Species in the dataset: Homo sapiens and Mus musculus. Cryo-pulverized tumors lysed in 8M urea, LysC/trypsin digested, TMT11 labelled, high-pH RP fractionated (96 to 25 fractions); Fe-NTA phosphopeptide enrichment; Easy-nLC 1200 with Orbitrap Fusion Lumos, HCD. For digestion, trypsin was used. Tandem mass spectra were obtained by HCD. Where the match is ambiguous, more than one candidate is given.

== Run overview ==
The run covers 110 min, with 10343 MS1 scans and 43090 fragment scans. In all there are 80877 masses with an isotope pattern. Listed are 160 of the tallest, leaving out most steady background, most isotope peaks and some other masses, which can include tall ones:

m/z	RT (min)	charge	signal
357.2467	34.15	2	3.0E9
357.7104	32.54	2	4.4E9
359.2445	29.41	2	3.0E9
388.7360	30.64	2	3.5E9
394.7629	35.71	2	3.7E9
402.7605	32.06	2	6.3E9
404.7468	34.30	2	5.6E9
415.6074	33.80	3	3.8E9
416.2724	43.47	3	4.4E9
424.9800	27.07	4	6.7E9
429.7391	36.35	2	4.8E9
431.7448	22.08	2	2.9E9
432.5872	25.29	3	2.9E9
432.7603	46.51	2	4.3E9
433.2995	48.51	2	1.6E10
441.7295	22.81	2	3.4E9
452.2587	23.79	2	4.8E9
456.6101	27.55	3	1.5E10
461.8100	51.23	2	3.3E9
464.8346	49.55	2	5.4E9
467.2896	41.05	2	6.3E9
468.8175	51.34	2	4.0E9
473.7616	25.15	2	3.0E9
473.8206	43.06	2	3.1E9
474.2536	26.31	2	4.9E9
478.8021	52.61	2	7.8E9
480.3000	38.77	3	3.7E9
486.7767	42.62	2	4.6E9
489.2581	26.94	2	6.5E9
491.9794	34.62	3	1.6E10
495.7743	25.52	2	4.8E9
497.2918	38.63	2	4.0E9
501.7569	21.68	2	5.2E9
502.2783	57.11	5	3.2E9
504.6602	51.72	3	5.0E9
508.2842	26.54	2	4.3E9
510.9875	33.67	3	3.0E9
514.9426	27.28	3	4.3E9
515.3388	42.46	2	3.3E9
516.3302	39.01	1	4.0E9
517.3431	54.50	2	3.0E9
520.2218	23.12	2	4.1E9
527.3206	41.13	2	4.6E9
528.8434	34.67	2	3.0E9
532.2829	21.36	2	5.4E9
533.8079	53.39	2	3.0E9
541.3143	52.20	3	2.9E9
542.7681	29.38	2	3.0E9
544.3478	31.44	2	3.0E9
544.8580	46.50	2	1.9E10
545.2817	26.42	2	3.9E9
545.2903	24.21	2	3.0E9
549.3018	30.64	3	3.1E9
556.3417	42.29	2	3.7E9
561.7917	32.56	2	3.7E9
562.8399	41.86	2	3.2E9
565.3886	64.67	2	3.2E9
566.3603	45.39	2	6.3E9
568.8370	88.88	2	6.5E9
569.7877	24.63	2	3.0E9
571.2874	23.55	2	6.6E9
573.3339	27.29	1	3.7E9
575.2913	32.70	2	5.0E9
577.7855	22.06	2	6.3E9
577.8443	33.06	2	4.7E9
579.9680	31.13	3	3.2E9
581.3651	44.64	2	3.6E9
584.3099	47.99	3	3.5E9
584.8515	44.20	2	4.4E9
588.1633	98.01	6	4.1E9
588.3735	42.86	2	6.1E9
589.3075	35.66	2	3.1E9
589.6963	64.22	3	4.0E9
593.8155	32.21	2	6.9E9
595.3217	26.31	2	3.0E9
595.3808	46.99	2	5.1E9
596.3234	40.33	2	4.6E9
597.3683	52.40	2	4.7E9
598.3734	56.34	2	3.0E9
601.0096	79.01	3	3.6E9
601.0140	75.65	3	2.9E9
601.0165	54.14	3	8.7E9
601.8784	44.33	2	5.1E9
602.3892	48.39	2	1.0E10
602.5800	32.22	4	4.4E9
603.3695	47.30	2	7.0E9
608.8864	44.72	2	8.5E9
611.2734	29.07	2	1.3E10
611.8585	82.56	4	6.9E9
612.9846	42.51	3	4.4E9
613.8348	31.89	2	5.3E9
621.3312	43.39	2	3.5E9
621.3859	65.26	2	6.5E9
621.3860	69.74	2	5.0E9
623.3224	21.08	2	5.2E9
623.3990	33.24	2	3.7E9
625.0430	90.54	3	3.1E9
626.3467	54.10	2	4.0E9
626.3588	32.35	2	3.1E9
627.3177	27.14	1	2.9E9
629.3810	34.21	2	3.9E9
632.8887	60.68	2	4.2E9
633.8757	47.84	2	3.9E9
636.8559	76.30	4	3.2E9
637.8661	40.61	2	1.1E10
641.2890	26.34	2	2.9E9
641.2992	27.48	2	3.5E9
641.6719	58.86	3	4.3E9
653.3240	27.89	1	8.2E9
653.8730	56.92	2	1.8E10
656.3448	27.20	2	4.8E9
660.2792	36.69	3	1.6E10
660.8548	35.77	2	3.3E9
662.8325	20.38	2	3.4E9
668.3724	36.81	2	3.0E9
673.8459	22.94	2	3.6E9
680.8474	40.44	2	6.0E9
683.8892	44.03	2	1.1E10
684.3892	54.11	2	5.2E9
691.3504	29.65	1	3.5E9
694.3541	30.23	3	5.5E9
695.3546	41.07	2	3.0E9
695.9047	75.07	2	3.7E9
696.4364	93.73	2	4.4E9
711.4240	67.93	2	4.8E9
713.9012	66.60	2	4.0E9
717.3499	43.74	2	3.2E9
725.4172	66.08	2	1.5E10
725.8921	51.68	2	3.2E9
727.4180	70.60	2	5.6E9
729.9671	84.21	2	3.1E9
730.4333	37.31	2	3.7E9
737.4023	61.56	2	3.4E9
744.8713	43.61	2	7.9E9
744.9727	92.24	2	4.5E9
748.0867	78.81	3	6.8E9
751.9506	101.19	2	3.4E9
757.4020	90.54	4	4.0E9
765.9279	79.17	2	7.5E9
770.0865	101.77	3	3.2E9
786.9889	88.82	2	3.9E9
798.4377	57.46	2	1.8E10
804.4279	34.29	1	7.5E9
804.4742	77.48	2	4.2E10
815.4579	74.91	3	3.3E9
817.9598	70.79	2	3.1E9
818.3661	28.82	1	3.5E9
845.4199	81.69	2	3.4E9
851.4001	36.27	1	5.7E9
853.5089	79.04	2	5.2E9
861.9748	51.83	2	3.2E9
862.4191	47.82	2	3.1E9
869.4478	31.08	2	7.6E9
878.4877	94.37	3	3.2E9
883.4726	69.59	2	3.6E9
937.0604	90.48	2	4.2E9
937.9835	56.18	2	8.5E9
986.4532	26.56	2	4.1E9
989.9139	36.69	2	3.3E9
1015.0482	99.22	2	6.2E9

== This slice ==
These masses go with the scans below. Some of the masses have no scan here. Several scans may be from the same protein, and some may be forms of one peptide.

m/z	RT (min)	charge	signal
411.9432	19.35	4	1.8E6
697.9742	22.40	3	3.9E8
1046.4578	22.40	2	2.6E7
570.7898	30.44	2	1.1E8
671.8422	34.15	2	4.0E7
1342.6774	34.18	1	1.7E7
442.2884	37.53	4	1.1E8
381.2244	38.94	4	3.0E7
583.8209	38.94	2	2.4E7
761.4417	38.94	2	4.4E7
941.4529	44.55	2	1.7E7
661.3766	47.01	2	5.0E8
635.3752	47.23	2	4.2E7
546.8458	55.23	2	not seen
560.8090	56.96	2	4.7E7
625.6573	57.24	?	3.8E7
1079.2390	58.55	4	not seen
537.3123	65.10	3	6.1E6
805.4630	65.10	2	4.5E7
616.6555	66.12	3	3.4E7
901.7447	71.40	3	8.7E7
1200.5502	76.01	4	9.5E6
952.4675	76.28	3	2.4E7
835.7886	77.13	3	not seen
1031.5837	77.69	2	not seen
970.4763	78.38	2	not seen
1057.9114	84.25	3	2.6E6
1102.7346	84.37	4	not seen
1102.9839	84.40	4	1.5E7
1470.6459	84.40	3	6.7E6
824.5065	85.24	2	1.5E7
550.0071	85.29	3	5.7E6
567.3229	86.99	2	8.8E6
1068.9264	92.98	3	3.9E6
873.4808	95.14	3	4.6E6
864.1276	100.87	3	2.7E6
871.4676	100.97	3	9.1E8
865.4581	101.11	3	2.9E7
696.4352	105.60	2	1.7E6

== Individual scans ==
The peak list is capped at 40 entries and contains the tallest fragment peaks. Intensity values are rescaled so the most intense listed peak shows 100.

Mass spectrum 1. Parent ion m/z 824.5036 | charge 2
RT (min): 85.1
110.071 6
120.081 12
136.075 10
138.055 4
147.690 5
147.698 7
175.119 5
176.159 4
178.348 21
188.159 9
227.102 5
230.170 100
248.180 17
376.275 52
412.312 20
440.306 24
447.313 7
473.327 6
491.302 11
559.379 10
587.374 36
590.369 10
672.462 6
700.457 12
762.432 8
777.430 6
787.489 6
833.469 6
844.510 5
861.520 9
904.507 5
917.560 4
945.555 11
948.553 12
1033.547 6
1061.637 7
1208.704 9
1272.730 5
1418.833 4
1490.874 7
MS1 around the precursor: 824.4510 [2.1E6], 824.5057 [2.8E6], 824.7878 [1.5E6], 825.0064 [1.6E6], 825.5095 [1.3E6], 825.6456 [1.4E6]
Top candidate: [TMT6plex]-PIFISGTIVDK[TMT6plex], probability 0.99
Source protein: Methionine synthase (MTR, Q99707, Homo sapiens)
Peak assignments: y1 (376.275); y2 (491.302); y3 (590.369); y6 (861.520); y7 (948.553); y8 (1061.637); y9 (1208.704); b2 (440.306); b3 (587.374); b4 (700.457); b5 (787.489); b6 (844.510); b7 (945.555); b10 (1272.730); a2 (412.312); a3 (559.379); a4 (672.462); a7 (917.560); imm(F) (120.081); whole tag (230.170)

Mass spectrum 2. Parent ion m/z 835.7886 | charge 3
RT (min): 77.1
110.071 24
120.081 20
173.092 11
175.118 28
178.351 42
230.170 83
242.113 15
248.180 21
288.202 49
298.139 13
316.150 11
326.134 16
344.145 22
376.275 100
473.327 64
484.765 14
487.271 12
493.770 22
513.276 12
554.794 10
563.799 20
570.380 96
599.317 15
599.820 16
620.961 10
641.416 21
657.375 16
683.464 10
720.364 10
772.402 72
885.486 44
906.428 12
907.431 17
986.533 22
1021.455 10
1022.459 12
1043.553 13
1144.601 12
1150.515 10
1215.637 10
Top candidate: [TMT6plex]-QEGLDLTGTAATATSFAAPPK[TMT6plex], probability 0.99
Source protein: Forkhead box protein P4 (FOXP4, Q8IVH2, Homo sapiens)
Peak assignments: y1 (376.275); y2 (473.327); y3 (570.380); y4 (641.416); b2 (487.271); b4 (657.375); b5 (772.402); b6 (885.486); b7 (986.533); b8 (1043.553); b9 (1144.601); b10 (1215.637); internal TA (173.092); imm(F) (120.081); whole tag (230.170)

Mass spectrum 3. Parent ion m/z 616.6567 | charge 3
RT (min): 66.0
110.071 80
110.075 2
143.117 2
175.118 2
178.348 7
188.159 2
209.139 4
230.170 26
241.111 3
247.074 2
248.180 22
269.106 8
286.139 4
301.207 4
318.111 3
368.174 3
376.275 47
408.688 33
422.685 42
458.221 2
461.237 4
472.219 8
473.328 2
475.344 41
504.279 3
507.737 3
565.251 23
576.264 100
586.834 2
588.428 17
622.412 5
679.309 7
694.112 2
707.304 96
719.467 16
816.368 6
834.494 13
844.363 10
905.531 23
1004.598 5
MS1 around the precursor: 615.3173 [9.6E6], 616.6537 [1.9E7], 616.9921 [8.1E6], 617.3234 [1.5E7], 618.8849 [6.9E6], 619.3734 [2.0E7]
Top candidate: [TMT6plex]-AC[Carbamidomethyl]DMHVADMLVK[TMT6plex], probability 0.99
Source protein: Caspase-2 (CASP2, P42575, Homo sapiens)
Peak assignments: y1 (376.275); y2 (475.344); y3 (588.428); y4 (719.467); y5 (834.494); y6 (905.531); y7 (1004.598); b1 (301.207); b2 (461.237); b3 (576.264); b4 (707.304); b5 (844.363); b5^2 (422.685); b6^2 (472.219); b7^2 (507.737); b8^2 (565.251); a4 (679.309); a5 (816.368); internal MH-28 (241.111); internal DM (247.074); internal MH (269.106); internal VAD (286.139); internal ADM (318.111); internal MHV (368.174); imm(H) (110.071); whole tag (230.170)

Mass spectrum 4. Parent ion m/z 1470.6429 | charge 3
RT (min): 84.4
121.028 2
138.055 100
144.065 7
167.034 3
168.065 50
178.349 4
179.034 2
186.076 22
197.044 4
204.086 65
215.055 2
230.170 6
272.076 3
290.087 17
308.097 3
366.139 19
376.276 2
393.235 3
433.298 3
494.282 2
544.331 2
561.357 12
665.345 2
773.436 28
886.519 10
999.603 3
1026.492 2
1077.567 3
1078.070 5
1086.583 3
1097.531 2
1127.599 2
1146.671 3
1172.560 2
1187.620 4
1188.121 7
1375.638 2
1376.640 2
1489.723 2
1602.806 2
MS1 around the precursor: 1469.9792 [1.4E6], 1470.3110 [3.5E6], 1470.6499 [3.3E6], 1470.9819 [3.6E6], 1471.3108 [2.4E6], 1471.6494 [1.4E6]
Top candidate: unidentified

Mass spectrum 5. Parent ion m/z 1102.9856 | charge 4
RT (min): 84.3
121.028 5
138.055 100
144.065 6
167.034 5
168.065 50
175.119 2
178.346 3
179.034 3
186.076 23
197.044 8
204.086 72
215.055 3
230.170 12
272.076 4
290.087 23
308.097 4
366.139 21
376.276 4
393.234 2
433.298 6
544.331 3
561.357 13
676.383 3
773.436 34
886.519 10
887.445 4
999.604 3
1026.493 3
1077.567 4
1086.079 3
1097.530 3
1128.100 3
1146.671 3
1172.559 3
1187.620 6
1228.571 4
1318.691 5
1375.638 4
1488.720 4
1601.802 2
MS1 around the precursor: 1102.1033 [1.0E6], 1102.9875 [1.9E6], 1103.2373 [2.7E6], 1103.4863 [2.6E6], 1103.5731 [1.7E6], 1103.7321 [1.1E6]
Top candidate: [TMT6plex]-YTGN[Glycan:HexNAc4Hex5NeuGc2]ASAMFILPDQGK[TMT6plex] selected as M+1, probability 0.90
Source protein: Serine (or cysteine) peptidase inhibitor, clade A, member 3N (Serpina3n, G3X8T9, Mus musculus)
Peak assignments: y1 (376.276); y2 (433.298); y3 (561.357); y4 (676.383); y5 (773.436); y6 (886.519); y7 (999.604); y8 (1146.671); b1 (393.234); b9 (1172.559); y3-17 (544.331); oxonium HexNAc fragment (138.055); oxonium HexNAc fragment (144.065); oxonium HexNAc-2H2O (168.065); oxonium HexNAc-H2O (186.076); oxonium HexNAc (204.086); oxonium NeuGc-H2O (290.087); oxonium NeuGc (308.097); oxonium HexHexNAc (366.139); Y0^2 (1086.079); Y1^2 (1187.620); whole tag (230.170)

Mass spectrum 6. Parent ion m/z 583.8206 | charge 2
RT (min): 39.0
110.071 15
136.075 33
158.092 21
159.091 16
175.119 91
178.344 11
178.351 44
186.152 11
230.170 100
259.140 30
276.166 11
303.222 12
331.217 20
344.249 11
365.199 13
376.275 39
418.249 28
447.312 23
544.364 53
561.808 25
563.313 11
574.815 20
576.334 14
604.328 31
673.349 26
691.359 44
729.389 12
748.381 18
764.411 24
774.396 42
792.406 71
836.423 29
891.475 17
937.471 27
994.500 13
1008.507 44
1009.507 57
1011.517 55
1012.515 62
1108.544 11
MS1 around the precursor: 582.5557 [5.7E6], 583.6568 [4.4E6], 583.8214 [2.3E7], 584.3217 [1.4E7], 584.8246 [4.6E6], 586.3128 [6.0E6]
Top candidate: [TMT6plex]-TSWSTVTR, probability 0.99
Source protein: D-glucuronyl C5-epimerase (GLCE, O94923, Homo sapiens)
Peak assignments: y1 (175.119); y2 (276.166); y5 (563.313); y7 (836.423); b1 (331.217); b2 (418.249); b3 (604.328); b4 (691.359); b5 (792.406); b6 (891.475); y1-17 (158.092); y2-17 (259.140); b4-18 (673.349); b5-18 (774.396); a1 (303.222); a3 (576.334); a5 (764.411); precursor-18^2 (574.815); imm(W) (159.091); whole tag (230.170)

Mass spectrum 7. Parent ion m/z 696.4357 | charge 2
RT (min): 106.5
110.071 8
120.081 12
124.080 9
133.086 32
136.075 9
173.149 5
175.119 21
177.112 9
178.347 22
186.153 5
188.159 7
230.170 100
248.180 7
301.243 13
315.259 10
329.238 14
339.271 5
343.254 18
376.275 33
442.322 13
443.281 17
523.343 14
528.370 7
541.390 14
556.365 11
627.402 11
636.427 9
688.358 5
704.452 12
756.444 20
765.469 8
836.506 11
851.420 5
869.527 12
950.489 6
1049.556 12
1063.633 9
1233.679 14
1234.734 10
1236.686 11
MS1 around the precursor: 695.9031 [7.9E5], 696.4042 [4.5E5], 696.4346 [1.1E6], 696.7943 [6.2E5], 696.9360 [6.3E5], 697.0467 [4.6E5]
Top candidate: [TMT6plex]-VNLAELFK[TMT6plex], probability 0.99
Source protein: Peroxiredoxin-5, mitochondrial (PRDX5, P30044, Homo sapiens)
Peak assignments: y1 (376.275); y2 (523.343); y3 (636.427); y4 (765.469); y5 (836.506); y7 (1063.633); b1 (329.238); b2 (443.281); b3 (556.365); b4 (627.402); b5 (756.444); b6 (869.527); a1 (301.243); a3 (528.370); imm(F) (120.081); whole tag (230.170)

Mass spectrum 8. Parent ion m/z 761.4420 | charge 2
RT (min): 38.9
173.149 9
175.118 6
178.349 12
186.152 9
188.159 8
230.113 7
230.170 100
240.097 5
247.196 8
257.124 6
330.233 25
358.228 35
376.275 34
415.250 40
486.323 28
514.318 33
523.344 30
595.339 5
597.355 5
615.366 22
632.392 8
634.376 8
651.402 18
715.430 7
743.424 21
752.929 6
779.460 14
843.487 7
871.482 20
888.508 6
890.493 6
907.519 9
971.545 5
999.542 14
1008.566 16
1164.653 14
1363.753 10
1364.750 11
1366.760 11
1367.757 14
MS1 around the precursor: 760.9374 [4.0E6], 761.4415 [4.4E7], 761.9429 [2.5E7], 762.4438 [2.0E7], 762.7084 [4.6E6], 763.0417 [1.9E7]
Top candidate: [TMT6plex]-QGVTQQQFK[TMT6plex], probability 0.99
Source protein: Proteasome activator complex subunit 4 (PSME4, Q14997, Homo sapiens)
Peak assignments: y1 (376.275); y2 (523.344); y3 (651.402); y4 (779.460); y5 (907.519); y6 (1008.566); y8 (1164.653); b1 (358.228); b2 (415.250); b3 (514.318); b4 (615.366); b5 (743.424); b6 (871.482); b7 (999.542); y3-17 (634.376); y5-17 (890.493); b4-18 (597.355); a1 (330.233); a3 (486.323); a5 (715.430); a6 (843.487); a7 (971.545); precursor-17^2 (752.929); internal TQ (230.113); internal QQ (257.124); whole tag (230.170)

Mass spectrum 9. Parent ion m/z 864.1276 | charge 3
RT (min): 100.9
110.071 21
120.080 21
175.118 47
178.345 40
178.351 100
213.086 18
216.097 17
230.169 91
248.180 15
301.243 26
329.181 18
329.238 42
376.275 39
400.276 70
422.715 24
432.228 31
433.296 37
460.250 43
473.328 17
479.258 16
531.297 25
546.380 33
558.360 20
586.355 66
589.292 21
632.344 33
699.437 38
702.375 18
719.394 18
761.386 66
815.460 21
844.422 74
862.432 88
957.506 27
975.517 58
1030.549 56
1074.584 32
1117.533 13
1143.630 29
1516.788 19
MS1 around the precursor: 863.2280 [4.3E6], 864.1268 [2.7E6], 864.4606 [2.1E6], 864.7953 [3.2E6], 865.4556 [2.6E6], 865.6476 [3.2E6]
Top candidate: [TMT6plex]-SDVTETLVSGTQLSQLIEGLDR, probability 0.99
Source protein: Neogenin (NEO1, Q92859, Homo sapiens)
Peak assignments: y1 (175.118); y4 (460.250); y5 (589.292); y6 (702.375); y7 (815.460); y9 (1030.549); y10 (1143.630); y14 (1516.788); b2 (432.228); b3 (531.297); b4 (632.344); b5 (761.386); b6 (862.432); b7 (975.517); b8 (1074.584); b6-18 (844.422); b7-18 (957.506); internal SQ (216.097); internal QLS (329.181); whole tag (230.169)

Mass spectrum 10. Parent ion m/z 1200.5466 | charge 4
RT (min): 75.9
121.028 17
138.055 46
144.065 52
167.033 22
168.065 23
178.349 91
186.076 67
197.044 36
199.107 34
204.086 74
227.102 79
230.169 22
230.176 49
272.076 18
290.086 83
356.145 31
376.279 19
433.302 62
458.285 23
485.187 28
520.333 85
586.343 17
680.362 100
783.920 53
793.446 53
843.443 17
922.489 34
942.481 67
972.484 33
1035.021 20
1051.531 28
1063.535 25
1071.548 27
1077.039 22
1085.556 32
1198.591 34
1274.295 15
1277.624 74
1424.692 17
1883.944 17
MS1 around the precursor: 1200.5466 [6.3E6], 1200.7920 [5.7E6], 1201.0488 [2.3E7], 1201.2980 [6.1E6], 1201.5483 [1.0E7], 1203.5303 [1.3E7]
Top candidate: unidentified

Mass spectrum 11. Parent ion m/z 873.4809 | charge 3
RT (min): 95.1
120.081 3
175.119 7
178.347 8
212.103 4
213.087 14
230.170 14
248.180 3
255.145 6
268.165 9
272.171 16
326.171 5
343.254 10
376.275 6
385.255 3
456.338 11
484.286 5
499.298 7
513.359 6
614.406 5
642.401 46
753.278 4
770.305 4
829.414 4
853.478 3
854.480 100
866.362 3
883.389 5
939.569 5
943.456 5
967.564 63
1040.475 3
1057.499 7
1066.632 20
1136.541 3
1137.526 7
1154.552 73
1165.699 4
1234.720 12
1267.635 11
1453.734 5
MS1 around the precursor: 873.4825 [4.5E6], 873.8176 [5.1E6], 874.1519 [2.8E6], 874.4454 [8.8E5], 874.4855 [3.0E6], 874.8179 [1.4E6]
Top candidate: [TMT6plex]-LIGEPDLVVSVIPNNSNENIPR, probability 0.99
Source protein: RecQ-mediated genome instability protein 1 (RMI1, Q9H9A7, Homo sapiens)
Peak assignments: y1 (175.119); y2 (272.171); y3 (385.255); y4 (499.298); y7 (829.414); y8 (943.456); y9 (1057.499); y10 (1154.552); y11 (1267.635); y13 (1453.734); b1 (343.254); b2 (456.338); b3 (513.359); b4 (642.401); b6 (854.480); b7 (967.564); b8 (1066.632); b9 (1165.699); y2-17 (255.145); y9-17 (1040.475); y10-18 (1136.541); y10-17 (1137.526); b10-18 (1234.720); a4 (614.406); a7 (939.569); internal PN (212.103); internal PD (213.087); internal PDL (326.171); whole tag (230.170)

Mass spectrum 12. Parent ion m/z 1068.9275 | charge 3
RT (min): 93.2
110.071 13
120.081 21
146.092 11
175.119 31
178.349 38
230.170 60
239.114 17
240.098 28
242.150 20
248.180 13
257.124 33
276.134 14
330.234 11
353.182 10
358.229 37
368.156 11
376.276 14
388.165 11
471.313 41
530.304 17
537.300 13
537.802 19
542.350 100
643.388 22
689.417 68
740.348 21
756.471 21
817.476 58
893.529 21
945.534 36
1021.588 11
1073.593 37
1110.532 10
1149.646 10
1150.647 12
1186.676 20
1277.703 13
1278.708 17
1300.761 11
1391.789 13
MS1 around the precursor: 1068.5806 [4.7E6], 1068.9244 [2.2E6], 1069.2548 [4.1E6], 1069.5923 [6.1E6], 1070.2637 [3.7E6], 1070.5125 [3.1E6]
Top candidate: [TMT6plex]-QLAFQQQLLQMQQLQQQHLLNLQR, probability 0.99
Source protein: Forkhead box protein P4 (FOXP4, Q8IVH2, Homo sapiens)
Peak assignments: y1 (175.119); y4 (530.304); y5 (643.388); y6 (756.471); y7 (893.529); y8 (1021.588); y9 (1149.646); y10 (1277.703); b1 (358.229); b2 (471.313); b3 (542.350); b4 (689.417); b5 (817.476); b6 (945.534); b7 (1073.593); b8 (1186.676); a1 (330.234); internal QL (242.150); internal QQ (257.124); internal FQ (276.134); internal QMQ (388.165); imm(H) (110.071); imm(F) (120.081); whole tag (230.170); y9 13C (1150.647); y10 13C (1278.708)

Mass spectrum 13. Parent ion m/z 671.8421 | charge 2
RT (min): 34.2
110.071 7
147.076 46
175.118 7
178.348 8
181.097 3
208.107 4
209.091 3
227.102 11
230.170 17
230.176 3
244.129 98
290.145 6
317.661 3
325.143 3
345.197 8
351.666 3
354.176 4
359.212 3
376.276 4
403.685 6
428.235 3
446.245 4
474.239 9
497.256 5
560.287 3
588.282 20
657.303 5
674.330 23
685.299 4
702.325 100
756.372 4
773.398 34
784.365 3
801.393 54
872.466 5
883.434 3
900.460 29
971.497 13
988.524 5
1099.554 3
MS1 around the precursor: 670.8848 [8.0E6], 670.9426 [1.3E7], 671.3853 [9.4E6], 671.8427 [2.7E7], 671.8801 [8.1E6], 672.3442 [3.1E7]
Top candidate: [TMT6plex]-DENNVVAQPQ, probability 0.99
Source protein: Zinc-alpha-2-glycoprotein (Azgp1, Q64726, Mus musculus)
Peak assignments: y1 (147.076); y2 (244.129); b1 (345.197); b2 (474.239); b3 (588.282); b4 (702.325); b5 (801.393); b6 (900.460); b7 (971.497); b8 (1099.554); y2-17 (227.102); y3-18 (354.176); b4-17 (685.299); b5-17 (784.365); b6-17 (883.434); a2 (446.245); a3 (560.287); a4 (674.330); a5 (773.398); a6 (872.466); whole tag (230.170)

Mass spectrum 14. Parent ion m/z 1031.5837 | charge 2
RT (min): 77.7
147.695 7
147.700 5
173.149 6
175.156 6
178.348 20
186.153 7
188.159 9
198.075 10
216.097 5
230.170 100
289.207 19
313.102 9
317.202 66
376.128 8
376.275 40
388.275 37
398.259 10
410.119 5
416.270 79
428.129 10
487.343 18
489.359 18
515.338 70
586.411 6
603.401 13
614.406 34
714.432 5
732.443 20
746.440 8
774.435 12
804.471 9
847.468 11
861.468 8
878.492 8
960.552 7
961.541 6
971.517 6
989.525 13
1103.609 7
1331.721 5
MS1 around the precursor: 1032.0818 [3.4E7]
Top candidate: [TMT6plex]-SVVVC[Carbamidomethyl]SQLLDENLK[TMT6plex], probability 0.99
Source protein: Methionine synthase (MTR, Q99707, Homo sapiens)
Peak assignments: y1 (376.275); y2 (489.359); y3 (603.401); y4 (732.443); y5 (847.468); y6 (960.552); b1 (317.202); b2 (416.270); b3 (515.338); b4 (614.406); b5 (774.435); b6 (861.468); b7 (989.525); y4-18 (714.432); b2-18 (398.259); b7-18 (971.517); a1 (289.207); a2 (388.275); a3 (487.343); a4 (586.411); a5 (746.440); internal SQ (216.097); internal C[Carbamidomethyl]SQ (376.128); whole tag (230.170)

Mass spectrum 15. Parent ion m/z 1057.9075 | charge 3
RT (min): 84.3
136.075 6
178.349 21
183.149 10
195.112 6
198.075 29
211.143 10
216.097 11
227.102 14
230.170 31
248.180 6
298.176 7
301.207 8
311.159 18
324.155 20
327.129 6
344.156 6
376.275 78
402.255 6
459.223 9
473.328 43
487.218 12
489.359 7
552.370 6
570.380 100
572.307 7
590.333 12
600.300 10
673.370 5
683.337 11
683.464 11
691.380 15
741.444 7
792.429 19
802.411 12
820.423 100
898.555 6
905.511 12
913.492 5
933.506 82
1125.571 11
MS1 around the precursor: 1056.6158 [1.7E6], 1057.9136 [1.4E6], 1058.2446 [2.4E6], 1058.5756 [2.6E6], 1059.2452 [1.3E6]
Top candidate: [TMT6plex]-ATSTTELPPEYLTSPLSQQSQLPPK[TMT6plex], probability 0.90
Source protein: Hepatocyte growth factor-regulated tyrosine kinase substrate (HGS, O14964, Homo sapiens)
Peak assignments: y1 (376.275); y2 (473.328); y3 (570.380); y4 (683.464); y6 (898.555); b1 (301.207); b2 (402.255); b4 (590.333); b5 (691.380); b6 (820.423); b7 (933.506); y3-18 (552.370); b5-18 (673.370); b6-18 (802.411); a6 (792.429); a7 (905.511); internal LP-28 (183.149); internal PP (195.112); internal LP (211.143); internal SQ (216.097); internal PE (227.102); internal SPL (298.176); internal PPE (324.155); internal SQQ (344.156); internal PPEY (487.218); internal PPEYL (600.300); imm(Y) (136.075); whole tag (230.170)

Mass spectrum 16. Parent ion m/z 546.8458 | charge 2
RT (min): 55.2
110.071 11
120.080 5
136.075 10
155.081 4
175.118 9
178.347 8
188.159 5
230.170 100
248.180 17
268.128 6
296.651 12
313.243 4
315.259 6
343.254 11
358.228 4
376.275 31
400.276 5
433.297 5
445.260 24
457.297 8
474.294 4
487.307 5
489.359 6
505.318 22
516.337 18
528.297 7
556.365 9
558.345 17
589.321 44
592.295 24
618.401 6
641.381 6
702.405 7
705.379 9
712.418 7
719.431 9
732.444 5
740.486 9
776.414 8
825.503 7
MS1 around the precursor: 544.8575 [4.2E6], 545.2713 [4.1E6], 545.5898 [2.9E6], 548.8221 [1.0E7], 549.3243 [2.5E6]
Top candidate: unidentified

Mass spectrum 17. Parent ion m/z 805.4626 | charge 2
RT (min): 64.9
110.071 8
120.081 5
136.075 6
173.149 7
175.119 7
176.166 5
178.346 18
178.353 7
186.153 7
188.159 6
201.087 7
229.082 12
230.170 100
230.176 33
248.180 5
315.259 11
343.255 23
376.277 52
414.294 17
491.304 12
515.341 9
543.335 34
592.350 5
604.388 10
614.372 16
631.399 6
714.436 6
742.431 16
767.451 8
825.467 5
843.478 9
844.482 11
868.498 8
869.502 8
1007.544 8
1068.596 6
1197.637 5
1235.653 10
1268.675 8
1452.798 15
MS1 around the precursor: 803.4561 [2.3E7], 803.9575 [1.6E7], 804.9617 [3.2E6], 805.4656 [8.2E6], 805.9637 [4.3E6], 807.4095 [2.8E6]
Top candidate: [TMT6plex]-LAEAQTYLDK[TMT6plex], probability 0.99
Source protein: Antiviral innate immune response effector IFIT1 (IFIT1, P09914, Homo sapiens) (or a close relative)
Peak assignments: y1 (376.277); y2 (491.304); y3 (604.388); y4 (767.451); y5 (868.498); b1 (343.255); b2 (414.294); b3 (543.335); b4 (614.372); b5 (742.431); b6 (843.478); b6-18 (825.467); a1 (315.259); a3 (515.341); a5 (714.436); internal AE (201.087); imm(Y) (136.075); whole tag (230.170); y5 13C (869.502)

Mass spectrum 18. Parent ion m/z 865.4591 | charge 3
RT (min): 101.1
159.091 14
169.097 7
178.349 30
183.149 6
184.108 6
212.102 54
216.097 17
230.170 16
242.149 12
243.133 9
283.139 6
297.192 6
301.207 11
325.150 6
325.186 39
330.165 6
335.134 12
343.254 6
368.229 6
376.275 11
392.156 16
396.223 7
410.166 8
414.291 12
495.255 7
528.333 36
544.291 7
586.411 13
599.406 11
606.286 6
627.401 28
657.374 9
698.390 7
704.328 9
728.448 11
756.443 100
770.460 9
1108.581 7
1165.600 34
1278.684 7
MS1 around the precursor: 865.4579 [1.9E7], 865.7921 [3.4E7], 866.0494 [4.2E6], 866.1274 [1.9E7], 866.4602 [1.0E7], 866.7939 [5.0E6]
Top candidate: [TMT6plex]-ALNVEPD[Dehydrated]GTGLTC[Carbamidomethyl]SLAPNIISQL, probability 0.20; or [TMT6plex]-ALNVEPD[Dehydrated]GTGLTC[Carbamidomethyl]SLAPNILSQL, probability 0.10; or [TMT6plex]-ALNVEPDGT[Dehydrated]GLTC[Carbamidomethyl]SLAPNIISQL, probability 0.05
Source protein: Peroxiredoxin-5, mitochondrial (PRDX5, P30044, Homo sapiens), if the peptide is right
Peak assignments (top candidate): b1 (301.207); b2 (414.291); b3 (528.333); b4 (627.401); b5 (756.443); b9 (1108.581); b10 (1165.600); b11 (1278.684); y2-18 (242.149); y2-17 (243.133); y3-17 (330.165); a4 (599.406); a5 (728.448); internal AP (169.097); internal PN-28 (184.108); internal PN (212.102); internal SQ (216.097); internal APN (283.139); internal PNI (325.186); internal LAPN (396.223); internal PD[Dehydrated]GTG (410.166); whole tag (230.170)

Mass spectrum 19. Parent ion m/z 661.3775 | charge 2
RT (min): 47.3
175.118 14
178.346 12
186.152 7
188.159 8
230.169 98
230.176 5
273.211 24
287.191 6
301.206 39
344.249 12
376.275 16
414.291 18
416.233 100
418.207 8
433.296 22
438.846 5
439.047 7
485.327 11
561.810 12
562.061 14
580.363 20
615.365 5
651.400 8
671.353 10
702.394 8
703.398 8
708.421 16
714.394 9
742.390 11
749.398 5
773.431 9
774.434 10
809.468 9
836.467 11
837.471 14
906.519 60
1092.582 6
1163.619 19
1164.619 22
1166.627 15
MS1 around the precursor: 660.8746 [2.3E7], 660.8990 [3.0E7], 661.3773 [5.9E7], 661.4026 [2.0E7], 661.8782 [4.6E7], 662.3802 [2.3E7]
Top candidate: [TMT6plex]-ADPTGAFGK[TMT6plex], probability 0.99
Source protein: Peroxiredoxin-5, mitochondrial (PRDX5, P30044, Homo sapiens)
Peak assignments: y1 (376.275); y2 (433.296); y3 (580.363); y4 (651.400); y5 (708.421); y6 (809.468); y7 (906.519); b1 (301.206); b2 (416.233); b5 (671.353); b6 (742.390); a1 (273.211); a6 (714.394); whole tag (230.169)

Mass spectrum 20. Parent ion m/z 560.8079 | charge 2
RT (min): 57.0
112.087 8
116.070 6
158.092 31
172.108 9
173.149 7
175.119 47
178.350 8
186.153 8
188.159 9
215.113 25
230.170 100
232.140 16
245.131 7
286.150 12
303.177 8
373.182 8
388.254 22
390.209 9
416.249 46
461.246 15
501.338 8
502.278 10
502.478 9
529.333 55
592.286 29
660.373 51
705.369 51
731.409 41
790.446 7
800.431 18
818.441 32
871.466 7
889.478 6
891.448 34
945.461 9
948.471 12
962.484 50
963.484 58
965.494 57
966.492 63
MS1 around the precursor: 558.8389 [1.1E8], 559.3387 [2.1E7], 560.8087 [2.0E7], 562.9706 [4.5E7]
Top candidate: [TMT6plex]-WLMASAGR, probability 0.99
Source protein: Proteasome activator complex subunit 4 (PSME4, Q14997, Homo sapiens)
Peak assignments: y1 (175.119); y2 (232.140); y3 (303.177); y4 (390.209); y5 (461.246); y6 (592.286); y7 (705.369); b1 (416.249); b2 (529.333); b3 (660.373); b4 (731.409); b5 (818.441); b6 (889.478); y1-17 (158.092); y2-17 (215.113); y3-17 (286.150); y4-17 (373.182); b5-18 (800.431); b6-18 (871.466); a1 (388.254); a2 (501.338); a5 (790.446); internal LM (245.131); imm(R-17) (112.087); whole tag (230.170)

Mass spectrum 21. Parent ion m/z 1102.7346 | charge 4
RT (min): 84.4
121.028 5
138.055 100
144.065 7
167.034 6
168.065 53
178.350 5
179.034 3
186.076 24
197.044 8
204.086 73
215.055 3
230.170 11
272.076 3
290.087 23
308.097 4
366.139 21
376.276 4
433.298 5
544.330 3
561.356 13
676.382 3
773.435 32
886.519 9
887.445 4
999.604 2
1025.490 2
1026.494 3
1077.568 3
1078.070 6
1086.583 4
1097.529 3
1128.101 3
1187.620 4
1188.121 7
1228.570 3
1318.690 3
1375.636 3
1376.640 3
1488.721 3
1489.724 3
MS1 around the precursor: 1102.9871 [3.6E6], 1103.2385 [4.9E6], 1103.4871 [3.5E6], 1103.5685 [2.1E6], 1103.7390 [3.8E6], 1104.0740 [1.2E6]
Top candidate: no reliable match

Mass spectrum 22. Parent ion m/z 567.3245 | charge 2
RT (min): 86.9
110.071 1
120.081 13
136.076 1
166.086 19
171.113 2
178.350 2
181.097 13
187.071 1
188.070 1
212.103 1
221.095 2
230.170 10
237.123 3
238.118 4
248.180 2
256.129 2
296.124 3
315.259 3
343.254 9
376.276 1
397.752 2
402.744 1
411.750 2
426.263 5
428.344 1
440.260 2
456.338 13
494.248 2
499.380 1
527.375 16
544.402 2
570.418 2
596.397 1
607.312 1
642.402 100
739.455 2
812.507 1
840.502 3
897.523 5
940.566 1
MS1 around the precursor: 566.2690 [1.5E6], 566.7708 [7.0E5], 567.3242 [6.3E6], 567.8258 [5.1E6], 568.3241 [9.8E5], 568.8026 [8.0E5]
Top candidate: [TMT6plex]-LLADPTGAF, probability 0.99
Source protein: Peroxiredoxin-5, mitochondrial (PRDX5, P30044, Homo sapiens)
Peak assignments: y1 (166.086); y2 (237.123); b1 (343.254); b2 (456.338); b3 (527.375); b4 (642.402); b5 (739.455); b6 (840.502); b7 (897.523); a1 (315.259); a2 (428.344); a3 (499.380); a6 (812.507); internal AD (187.071); internal PTG-18 (238.118); internal PTG (256.129); imm(F) (120.081); whole tag (230.170)

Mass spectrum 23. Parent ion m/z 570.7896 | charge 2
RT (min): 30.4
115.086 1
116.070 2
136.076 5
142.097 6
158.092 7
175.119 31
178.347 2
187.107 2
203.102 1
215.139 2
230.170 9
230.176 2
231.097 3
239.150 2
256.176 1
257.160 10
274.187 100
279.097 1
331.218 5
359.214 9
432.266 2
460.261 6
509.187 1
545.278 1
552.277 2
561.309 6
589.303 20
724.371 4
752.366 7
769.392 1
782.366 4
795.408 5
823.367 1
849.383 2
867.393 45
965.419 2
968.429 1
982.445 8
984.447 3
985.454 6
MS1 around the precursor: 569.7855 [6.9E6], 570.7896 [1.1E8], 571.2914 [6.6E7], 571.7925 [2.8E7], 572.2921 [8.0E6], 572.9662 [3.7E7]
Top candidate: [TMT6plex]-ETEYDVR, probability 0.99
Source protein: Arginase-1 (Arg1, Q61176, Mus musculus)
Peak assignments: y1 (175.119); y2 (274.187); y4 (552.277); y6 (782.366); b1 (359.214); b2 (460.261); b3 (589.303); b4 (752.366); b5 (867.393); y1-17 (158.092); y2-18 (256.176); y2-17 (257.160); b5-18 (849.383); a1 (331.218); a2 (432.266); a3 (561.309); a4 (724.371); internal TE-28 (203.102); internal TE (231.097); internal YD (279.097); internal TEYD (509.187); imm(Y) (136.076); whole tag (230.170)

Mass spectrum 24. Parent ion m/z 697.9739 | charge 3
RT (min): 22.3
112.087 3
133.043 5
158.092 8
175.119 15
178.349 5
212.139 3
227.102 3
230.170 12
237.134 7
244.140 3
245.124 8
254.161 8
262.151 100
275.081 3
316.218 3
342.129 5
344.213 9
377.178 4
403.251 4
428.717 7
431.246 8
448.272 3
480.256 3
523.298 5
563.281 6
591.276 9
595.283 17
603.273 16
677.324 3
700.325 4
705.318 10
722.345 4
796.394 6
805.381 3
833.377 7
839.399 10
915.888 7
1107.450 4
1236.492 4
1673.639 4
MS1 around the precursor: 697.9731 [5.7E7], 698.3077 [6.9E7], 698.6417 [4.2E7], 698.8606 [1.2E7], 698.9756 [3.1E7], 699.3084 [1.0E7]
Top candidate: [TMT6plex]-NSC[Carbamidomethyl]NQC[Carbamidomethyl]NEPRPEDSR, probability 0.99
Source protein: TATA-binding protein-associated factor 2N (TAF15, Q92804, Homo sapiens)
Peak assignments: y1 (175.119); y2 (262.151); y3 (377.178); y5 (603.273); y7^2 (428.717); b1 (344.213); b2 (431.246); b3 (591.276); b4 (705.318); b5 (833.377); b7 (1107.450); b8 (1236.492); b13^2 (915.888); y1-17 (158.092); y2-18 (244.140); y2-17 (245.124); y7-17 (839.399); a1 (316.218); a2 (403.251); a3 (563.281); a4 (677.324); a5 (805.381); internal EP (227.102); internal PR (254.161); internal C[Carbamidomethyl]N (275.081); internal PED (342.129); internal EPRP (480.256); internal PRPED (595.283); imm(R-17) (112.087); imm(C(cam)) (133.043); whole tag (230.170)

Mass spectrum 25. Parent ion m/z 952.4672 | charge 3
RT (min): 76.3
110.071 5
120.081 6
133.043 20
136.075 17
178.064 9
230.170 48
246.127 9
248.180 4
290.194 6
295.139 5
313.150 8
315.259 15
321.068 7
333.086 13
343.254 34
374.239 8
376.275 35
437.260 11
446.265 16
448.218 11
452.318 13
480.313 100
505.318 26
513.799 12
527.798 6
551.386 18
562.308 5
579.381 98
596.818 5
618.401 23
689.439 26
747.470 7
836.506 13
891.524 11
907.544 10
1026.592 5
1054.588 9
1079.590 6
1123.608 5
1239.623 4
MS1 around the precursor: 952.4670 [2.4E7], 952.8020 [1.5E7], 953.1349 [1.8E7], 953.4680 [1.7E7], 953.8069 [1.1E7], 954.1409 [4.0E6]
Top candidate: [TMT6plex]-IHVPASGYC[Carbamidomethyl]C[Carbamidomethyl]LEC[Carbamidomethyl]GDAFALEK[TMT6plex], probability 0.99
Source protein: Zinc finger protein 592 (ZNF592, Q92610, Homo sapiens)
Peak assignments: y1 (376.275); y2 (505.318); y3 (618.401); y4 (689.439); y5 (836.506); y6 (907.544); y8 (1079.590); y9 (1239.623); b1 (343.254); b2 (480.313); b3 (579.381); b3^2 (290.194); b5 (747.470); b5^2 (374.239); b7 (891.524); b7^2 (446.265); b8 (1054.588); b8^2 (527.798); b7-18^2 (437.260); a1 (315.259); a2 (452.318); a3 (551.386); a8 (1026.592); internal PASG (313.150); internal C[Carbamidomethyl]C[Carbamidomethyl] (321.068); internal C[Carbamidomethyl]GD (333.086); imm(H) (110.071); imm(F) (120.081); imm(C(cam)) (133.043); imm(Y) (136.075); whole tag (230.170)

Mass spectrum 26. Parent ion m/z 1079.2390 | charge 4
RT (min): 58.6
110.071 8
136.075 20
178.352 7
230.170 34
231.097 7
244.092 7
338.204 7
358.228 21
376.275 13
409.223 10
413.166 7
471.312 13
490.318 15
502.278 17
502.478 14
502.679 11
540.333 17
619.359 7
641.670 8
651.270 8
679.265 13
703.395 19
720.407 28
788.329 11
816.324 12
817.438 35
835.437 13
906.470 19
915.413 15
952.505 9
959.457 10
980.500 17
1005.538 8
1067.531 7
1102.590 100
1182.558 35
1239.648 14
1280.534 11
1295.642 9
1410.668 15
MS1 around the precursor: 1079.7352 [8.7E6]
Top candidate: [TMT6plex]-QIS[Phospho]YNYSDLDQSNVTEETPEGEEHHPVADTENK[TMT6plex], probability 0.99
Source protein: SERPINE1 mRNA-binding protein 1 (SERBP1, Q8NC51, Homo sapiens)
Peak assignments: y1 (376.275); y2 (490.318); y3 (619.359); y4 (720.407); y5 (835.437); y6 (906.470); y7 (1005.538); y8 (1102.590); y9 (1239.648); y15^2 (959.457); b1 (358.228); b2 (471.312); b5 (915.413); b8 (1280.534); b3-98 (540.333); b4-98 (703.395); b5-98 (817.438); b6-98 (980.500); b7-98 (1067.531); b8-98 (1182.558); b9-98 (1295.642); b10-98 (1410.668); internal TE (231.097); internal DQ (244.092); internal PEGE (413.166); internal PEGEEH (679.265); imm(H) (110.071); imm(Y) (136.075); whole tag (230.170)

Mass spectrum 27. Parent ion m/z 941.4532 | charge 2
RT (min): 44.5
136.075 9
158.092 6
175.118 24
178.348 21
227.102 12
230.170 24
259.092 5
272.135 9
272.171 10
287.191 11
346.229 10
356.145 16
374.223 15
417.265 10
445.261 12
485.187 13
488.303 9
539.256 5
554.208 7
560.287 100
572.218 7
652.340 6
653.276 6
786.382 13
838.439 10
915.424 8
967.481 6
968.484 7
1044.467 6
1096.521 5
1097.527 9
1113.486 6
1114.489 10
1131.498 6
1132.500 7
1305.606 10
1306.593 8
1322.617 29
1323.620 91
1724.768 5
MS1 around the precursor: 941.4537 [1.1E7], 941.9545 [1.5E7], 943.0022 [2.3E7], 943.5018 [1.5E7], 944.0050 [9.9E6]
Top candidate: [TMT6plex]-GSADPEEESVLYSNR, probability 0.99
Source protein: Mitochondrial import receptor subunit TOM34 (Tomm34, Q9CYG7, Mus musculus)
Peak assignments: y1 (175.118); y4 (539.256); y5 (652.340); y7 (838.439); y8 (967.481); y9 (1096.521); y11 (1322.617); b1 (287.191); b2 (374.223); b3 (445.261); b4 (560.287); b6 (786.382); b7 (915.424); b8 (1044.467); b9 (1131.498); y1-17 (158.092); y2-17 (272.135); b9-18 (1113.486); a2 (346.229); a3 (417.265); internal PE (227.102); internal EE (259.092); internal PEE (356.145); internal PEEE (485.187); internal PEEES (572.218); imm(Y) (136.075); whole tag (230.170); y8 13C (968.484); b9 13C (1132.500)

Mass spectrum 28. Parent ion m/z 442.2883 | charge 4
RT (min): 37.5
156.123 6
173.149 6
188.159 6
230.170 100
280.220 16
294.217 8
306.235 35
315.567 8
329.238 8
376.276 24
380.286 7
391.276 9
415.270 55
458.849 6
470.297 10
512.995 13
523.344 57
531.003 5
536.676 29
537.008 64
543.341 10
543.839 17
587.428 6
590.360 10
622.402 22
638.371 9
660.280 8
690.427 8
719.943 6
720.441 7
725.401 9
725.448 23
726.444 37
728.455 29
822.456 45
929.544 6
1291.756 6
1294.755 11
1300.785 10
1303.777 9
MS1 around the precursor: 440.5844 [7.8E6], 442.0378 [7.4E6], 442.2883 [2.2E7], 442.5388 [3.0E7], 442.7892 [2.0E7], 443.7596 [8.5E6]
Top candidate: [TMT6plex]-K[TMT6plex]K[TMT6plex]PSDFK[TMT6plex], probability 0.99
Source protein: Transcriptional regulator ATRX (ATRX, P46100, Homo sapiens)
Peak assignments: y1 (376.276); y2 (523.344); y3 (638.371); y4 (725.401); y5 (822.456); y6^2 (590.360); b1 (587.428); b1^2 (294.217); b2^3 (315.567); b5^2 (622.402); b5^3 (415.270); whole tag (230.170)

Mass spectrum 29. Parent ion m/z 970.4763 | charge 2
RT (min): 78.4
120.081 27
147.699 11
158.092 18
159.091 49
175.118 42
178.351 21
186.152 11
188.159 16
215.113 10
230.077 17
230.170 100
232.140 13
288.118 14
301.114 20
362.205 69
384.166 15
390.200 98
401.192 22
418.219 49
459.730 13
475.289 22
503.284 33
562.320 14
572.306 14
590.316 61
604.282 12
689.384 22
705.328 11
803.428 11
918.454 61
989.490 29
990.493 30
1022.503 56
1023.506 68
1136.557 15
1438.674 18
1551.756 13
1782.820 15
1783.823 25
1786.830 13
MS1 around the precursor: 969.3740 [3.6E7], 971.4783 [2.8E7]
Top candidate: [TMT6plex]-C[Carbamidomethyl]LSVNDAFVTGEWGR, probability 0.99
Source protein: Peroxiredoxin-5, mitochondrial (PRDX5, P30044, Homo sapiens)
Peak assignments: y1 (175.118); y2 (232.140); y3 (418.219); y5 (604.282); y6 (705.328); y9 (1022.503); b1 (390.200); b2 (503.284); b3 (590.316); b4 (689.384); b5 (803.428); b6 (918.454); b7 (989.490); b8 (1136.557); y1-17 (158.092); y2-17 (215.113); y3-17 (401.192); b3-18 (572.306); a1 (362.205); a2 (475.289); a3 (562.320); internal ND (230.077); internal TGE (288.118); internal NDA (301.114); imm(F) (120.081); imm(W) (159.091); whole tag (230.170); b7 13C (990.493); y9 13C (1023.506)

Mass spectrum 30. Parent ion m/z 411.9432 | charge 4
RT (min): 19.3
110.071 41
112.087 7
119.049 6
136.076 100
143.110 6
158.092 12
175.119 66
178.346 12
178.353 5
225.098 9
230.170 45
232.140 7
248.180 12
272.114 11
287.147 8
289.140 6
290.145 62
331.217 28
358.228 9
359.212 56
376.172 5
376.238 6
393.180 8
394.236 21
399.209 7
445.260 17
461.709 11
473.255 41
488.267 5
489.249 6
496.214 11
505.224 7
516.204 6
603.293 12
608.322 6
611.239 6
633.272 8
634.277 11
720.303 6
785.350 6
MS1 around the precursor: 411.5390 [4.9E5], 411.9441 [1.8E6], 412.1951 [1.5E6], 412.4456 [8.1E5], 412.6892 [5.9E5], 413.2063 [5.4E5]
Top candidate: unknown

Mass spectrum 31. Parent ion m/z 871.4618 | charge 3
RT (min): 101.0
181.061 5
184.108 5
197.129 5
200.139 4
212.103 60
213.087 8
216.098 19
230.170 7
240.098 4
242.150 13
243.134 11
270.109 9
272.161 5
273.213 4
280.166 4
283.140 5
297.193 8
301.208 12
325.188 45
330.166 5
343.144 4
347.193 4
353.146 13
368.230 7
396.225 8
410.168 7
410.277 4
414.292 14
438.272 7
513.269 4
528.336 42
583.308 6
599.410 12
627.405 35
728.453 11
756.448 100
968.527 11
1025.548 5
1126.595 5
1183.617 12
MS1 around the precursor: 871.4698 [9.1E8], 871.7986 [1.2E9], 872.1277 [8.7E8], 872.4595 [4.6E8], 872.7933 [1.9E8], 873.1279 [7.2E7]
Top candidate: [TMT6plex]-ALNVEPDGTGLTC[Carbamidomethyl]SLAPNIISQL, probability 0.55; or [TMT6plex]-ALNVEPDGTGLTC[Carbamidomethyl]SLAPNILSQL, probability 0.30
Source protein: Peroxiredoxin-5, mitochondrial (PRDX5, P30044, Homo sapiens)
Peak assignments (top candidate): y3 (347.193); b1 (301.208); b2 (414.292); b3 (528.336); b4 (627.405); b5 (756.448); b7 (968.527); b8 (1025.548); b9 (1126.595); b10 (1183.617); y2-18 (242.150); y2-17 (243.134); y3-17 (330.166); a1 (273.213); a4 (599.410); a5 (728.453); internal PN-28 (184.108); internal PN (212.103); internal PD (213.087); internal SQ (216.098); internal PDG (270.109); internal TGL (272.161); internal APN (283.140); internal PNI (325.188); internal LAPN (396.225); internal PNII (438.272); whole tag (230.170)

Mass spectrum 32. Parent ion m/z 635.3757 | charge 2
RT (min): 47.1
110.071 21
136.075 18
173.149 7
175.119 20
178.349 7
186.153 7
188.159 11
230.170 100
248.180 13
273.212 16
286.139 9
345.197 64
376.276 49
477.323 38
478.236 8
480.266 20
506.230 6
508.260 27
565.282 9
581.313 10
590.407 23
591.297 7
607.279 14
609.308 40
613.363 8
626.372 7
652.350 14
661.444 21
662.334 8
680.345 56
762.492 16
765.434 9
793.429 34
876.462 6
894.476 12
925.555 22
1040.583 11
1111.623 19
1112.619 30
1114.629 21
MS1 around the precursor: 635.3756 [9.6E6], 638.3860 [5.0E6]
Top candidate: [TMT6plex]-DYTALTK[TMT6plex], probability 0.99
Source protein: Transcriptional regulator ATRX (ATRX, P46100, Homo sapiens)
Peak assignments: y1 (376.276); y2 (477.323); y3 (590.407); y4 (661.444); y5 (762.492); y6 (925.555); b1 (345.197); b2 (508.260); b3 (609.308); b4 (680.345); b5 (793.429); b6 (894.476); b3-18 (591.297); b4-18 (662.334); b6-18 (876.462); a2 (480.266); a3 (581.313); a4 (652.350); a5 (765.434); precursor-18^2 (626.372); imm(Y) (136.075); whole tag (230.170)

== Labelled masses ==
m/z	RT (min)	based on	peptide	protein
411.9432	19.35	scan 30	no label	-
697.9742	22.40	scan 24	[TMT6plex]-NSC[Carbamidomethyl]NQC[Carbamidomethyl]NEPRPEDSR	TAF15
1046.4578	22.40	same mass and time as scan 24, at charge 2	[TMT6plex]-NSC[Carbamidomethyl]NQC[Carbamidomethyl]NEPRPEDSR	TAF15
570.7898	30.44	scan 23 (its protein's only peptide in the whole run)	[TMT6plex]-ETEYDVR	Arg1 (rests on one peptide)
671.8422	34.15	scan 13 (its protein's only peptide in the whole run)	[TMT6plex]-DENNVVAQPQ	Azgp1 (rests on one peptide)
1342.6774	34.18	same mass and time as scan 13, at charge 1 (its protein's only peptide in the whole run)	[TMT6plex]-DENNVVAQPQ	Azgp1 (rests on one peptide)
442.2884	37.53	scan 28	[TMT6plex]-K[TMT6plex]K[TMT6plex]PSDFK[TMT6plex]	ATRX
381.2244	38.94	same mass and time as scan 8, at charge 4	[TMT6plex]-QGVTQQQFK[TMT6plex]	PSME4
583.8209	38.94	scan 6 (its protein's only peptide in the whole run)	[TMT6plex]-TSWSTVTR	GLCE (rests on one peptide)
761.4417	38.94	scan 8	[TMT6plex]-QGVTQQQFK[TMT6plex]	PSME4
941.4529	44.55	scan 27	[TMT6plex]-GSADPEEESVLYSNR	Tomm34
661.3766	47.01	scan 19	[TMT6plex]-ADPTGAFGK[TMT6plex]	PRDX5
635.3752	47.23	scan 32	[TMT6plex]-DYTALTK[TMT6plex]	ATRX
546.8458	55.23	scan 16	no label	-
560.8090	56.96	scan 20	[TMT6plex]-WLMASAGR	PSME4
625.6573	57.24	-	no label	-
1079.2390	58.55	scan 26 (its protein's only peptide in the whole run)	[TMT6plex]-QIS[Phospho]YNYSDLDQSNVTEETPEGEEHHPVADTENK[TMT6plex]	SERBP1 (rests on one peptide)
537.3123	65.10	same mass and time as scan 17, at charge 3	[TMT6plex]-LAEAQTYLDK[TMT6plex]	IFIT1 (or a close relative)
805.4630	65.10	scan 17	[TMT6plex]-LAEAQTYLDK[TMT6plex]	IFIT1 (or a close relative)
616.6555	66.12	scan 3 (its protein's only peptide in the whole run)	[TMT6plex]-AC[Carbamidomethyl]DMHVADMLVK[TMT6plex]	CASP2 (rests on one peptide)
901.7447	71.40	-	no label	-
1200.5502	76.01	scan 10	no label	-
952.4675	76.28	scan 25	[TMT6plex]-IHVPASGYC[Carbamidomethyl]C[Carbamidomethyl]LEC[Carbamidomethyl]GDAFALEK[TMT6plex]	ZNF592
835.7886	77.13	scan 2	[TMT6plex]-QEGLDLTGTAATATSFAAPPK[TMT6plex]	FOXP4
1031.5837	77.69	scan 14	[TMT6plex]-SVVVC[Carbamidomethyl]SQLLDENLK[TMT6plex]	MTR
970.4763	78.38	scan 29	[TMT6plex]-C[Carbamidomethyl]LSVNDAFVTGEWGR	PRDX5
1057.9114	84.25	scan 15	[TMT6plex]-ATSTTELPPEYLTSPLSQQSQLPPK[TMT6plex]	HGS
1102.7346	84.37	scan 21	no label	-
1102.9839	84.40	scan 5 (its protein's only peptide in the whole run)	[TMT6plex]-YTGN[Glycan:HexNAc4Hex5NeuGc2]ASAMFILPDQGK[TMT6plex] selected as M+1	Serpina3n (rests on one peptide)
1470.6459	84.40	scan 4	no label	-
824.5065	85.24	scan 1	[TMT6plex]-PIFISGTIVDK[TMT6plex]	MTR
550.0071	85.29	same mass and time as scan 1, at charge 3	[TMT6plex]-PIFISGTIVDK[TMT6plex]	MTR
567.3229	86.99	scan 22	[TMT6plex]-LLADPTGAF	PRDX5
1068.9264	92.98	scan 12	[TMT6plex]-QLAFQQQLLQMQQLQQQHLLNLQR	FOXP4
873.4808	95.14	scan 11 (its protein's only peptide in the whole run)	[TMT6plex]-LIGEPDLVVSVIPNNSNENIPR	RMI1 (rests on one peptide)
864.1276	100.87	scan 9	[TMT6plex]-SDVTETLVSGTQLSQLIEGLDR	NEO1
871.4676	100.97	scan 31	[TMT6plex]-ALNVEPDGTGLTC[Carbamidomethyl]SLAPNIISQL (I or L uncertain)	PRDX5
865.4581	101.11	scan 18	[TMT6plex]-ALNVEPD[Dehydrated]GTGLTC[Carbamidomethyl]SLAPNIISQL (only a guess)	PRDX5, if the peptide is right
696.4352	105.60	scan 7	[TMT6plex]-VNLAELFK[TMT6plex]	PRDX5

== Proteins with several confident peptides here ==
- Scans 1 and 14: 2 peptides of Methionine synthase (MTR, Q99707, Homo sapiens). These scans cover residues 221-231 and 889-902 of its 1265 residues.
- Scans 2 and 12: 2 peptides of Forkhead box protein P4 (FOXP4, Q8IVH2, Homo sapiens). These scans cover residues 176-199 and 247-267 of its 680 residues.
- Scans 7, 19, 22, 29 and 31: 5 peptides of Peroxiredoxin-5, mitochondrial (PRDX5, P30044, Homo sapiens). These scans cover residues 76-83, 125-139, 149-159 and 192-214 of its 214 residues. Scan 18 may belong here too.
- Scans 8 and 20: 2 peptides of Proteasome activator complex subunit 4 (PSME4, Q14997, Homo sapiens). These scans cover residues 1017-1025 and 1580-1587 of its 1843 residues.
- Scans 28 and 32: 2 peptides of Transcriptional regulator ATRX (ATRX, P46100, Homo sapiens). These scans cover residues 993-999 and 1819-1825 of its 2492 residues.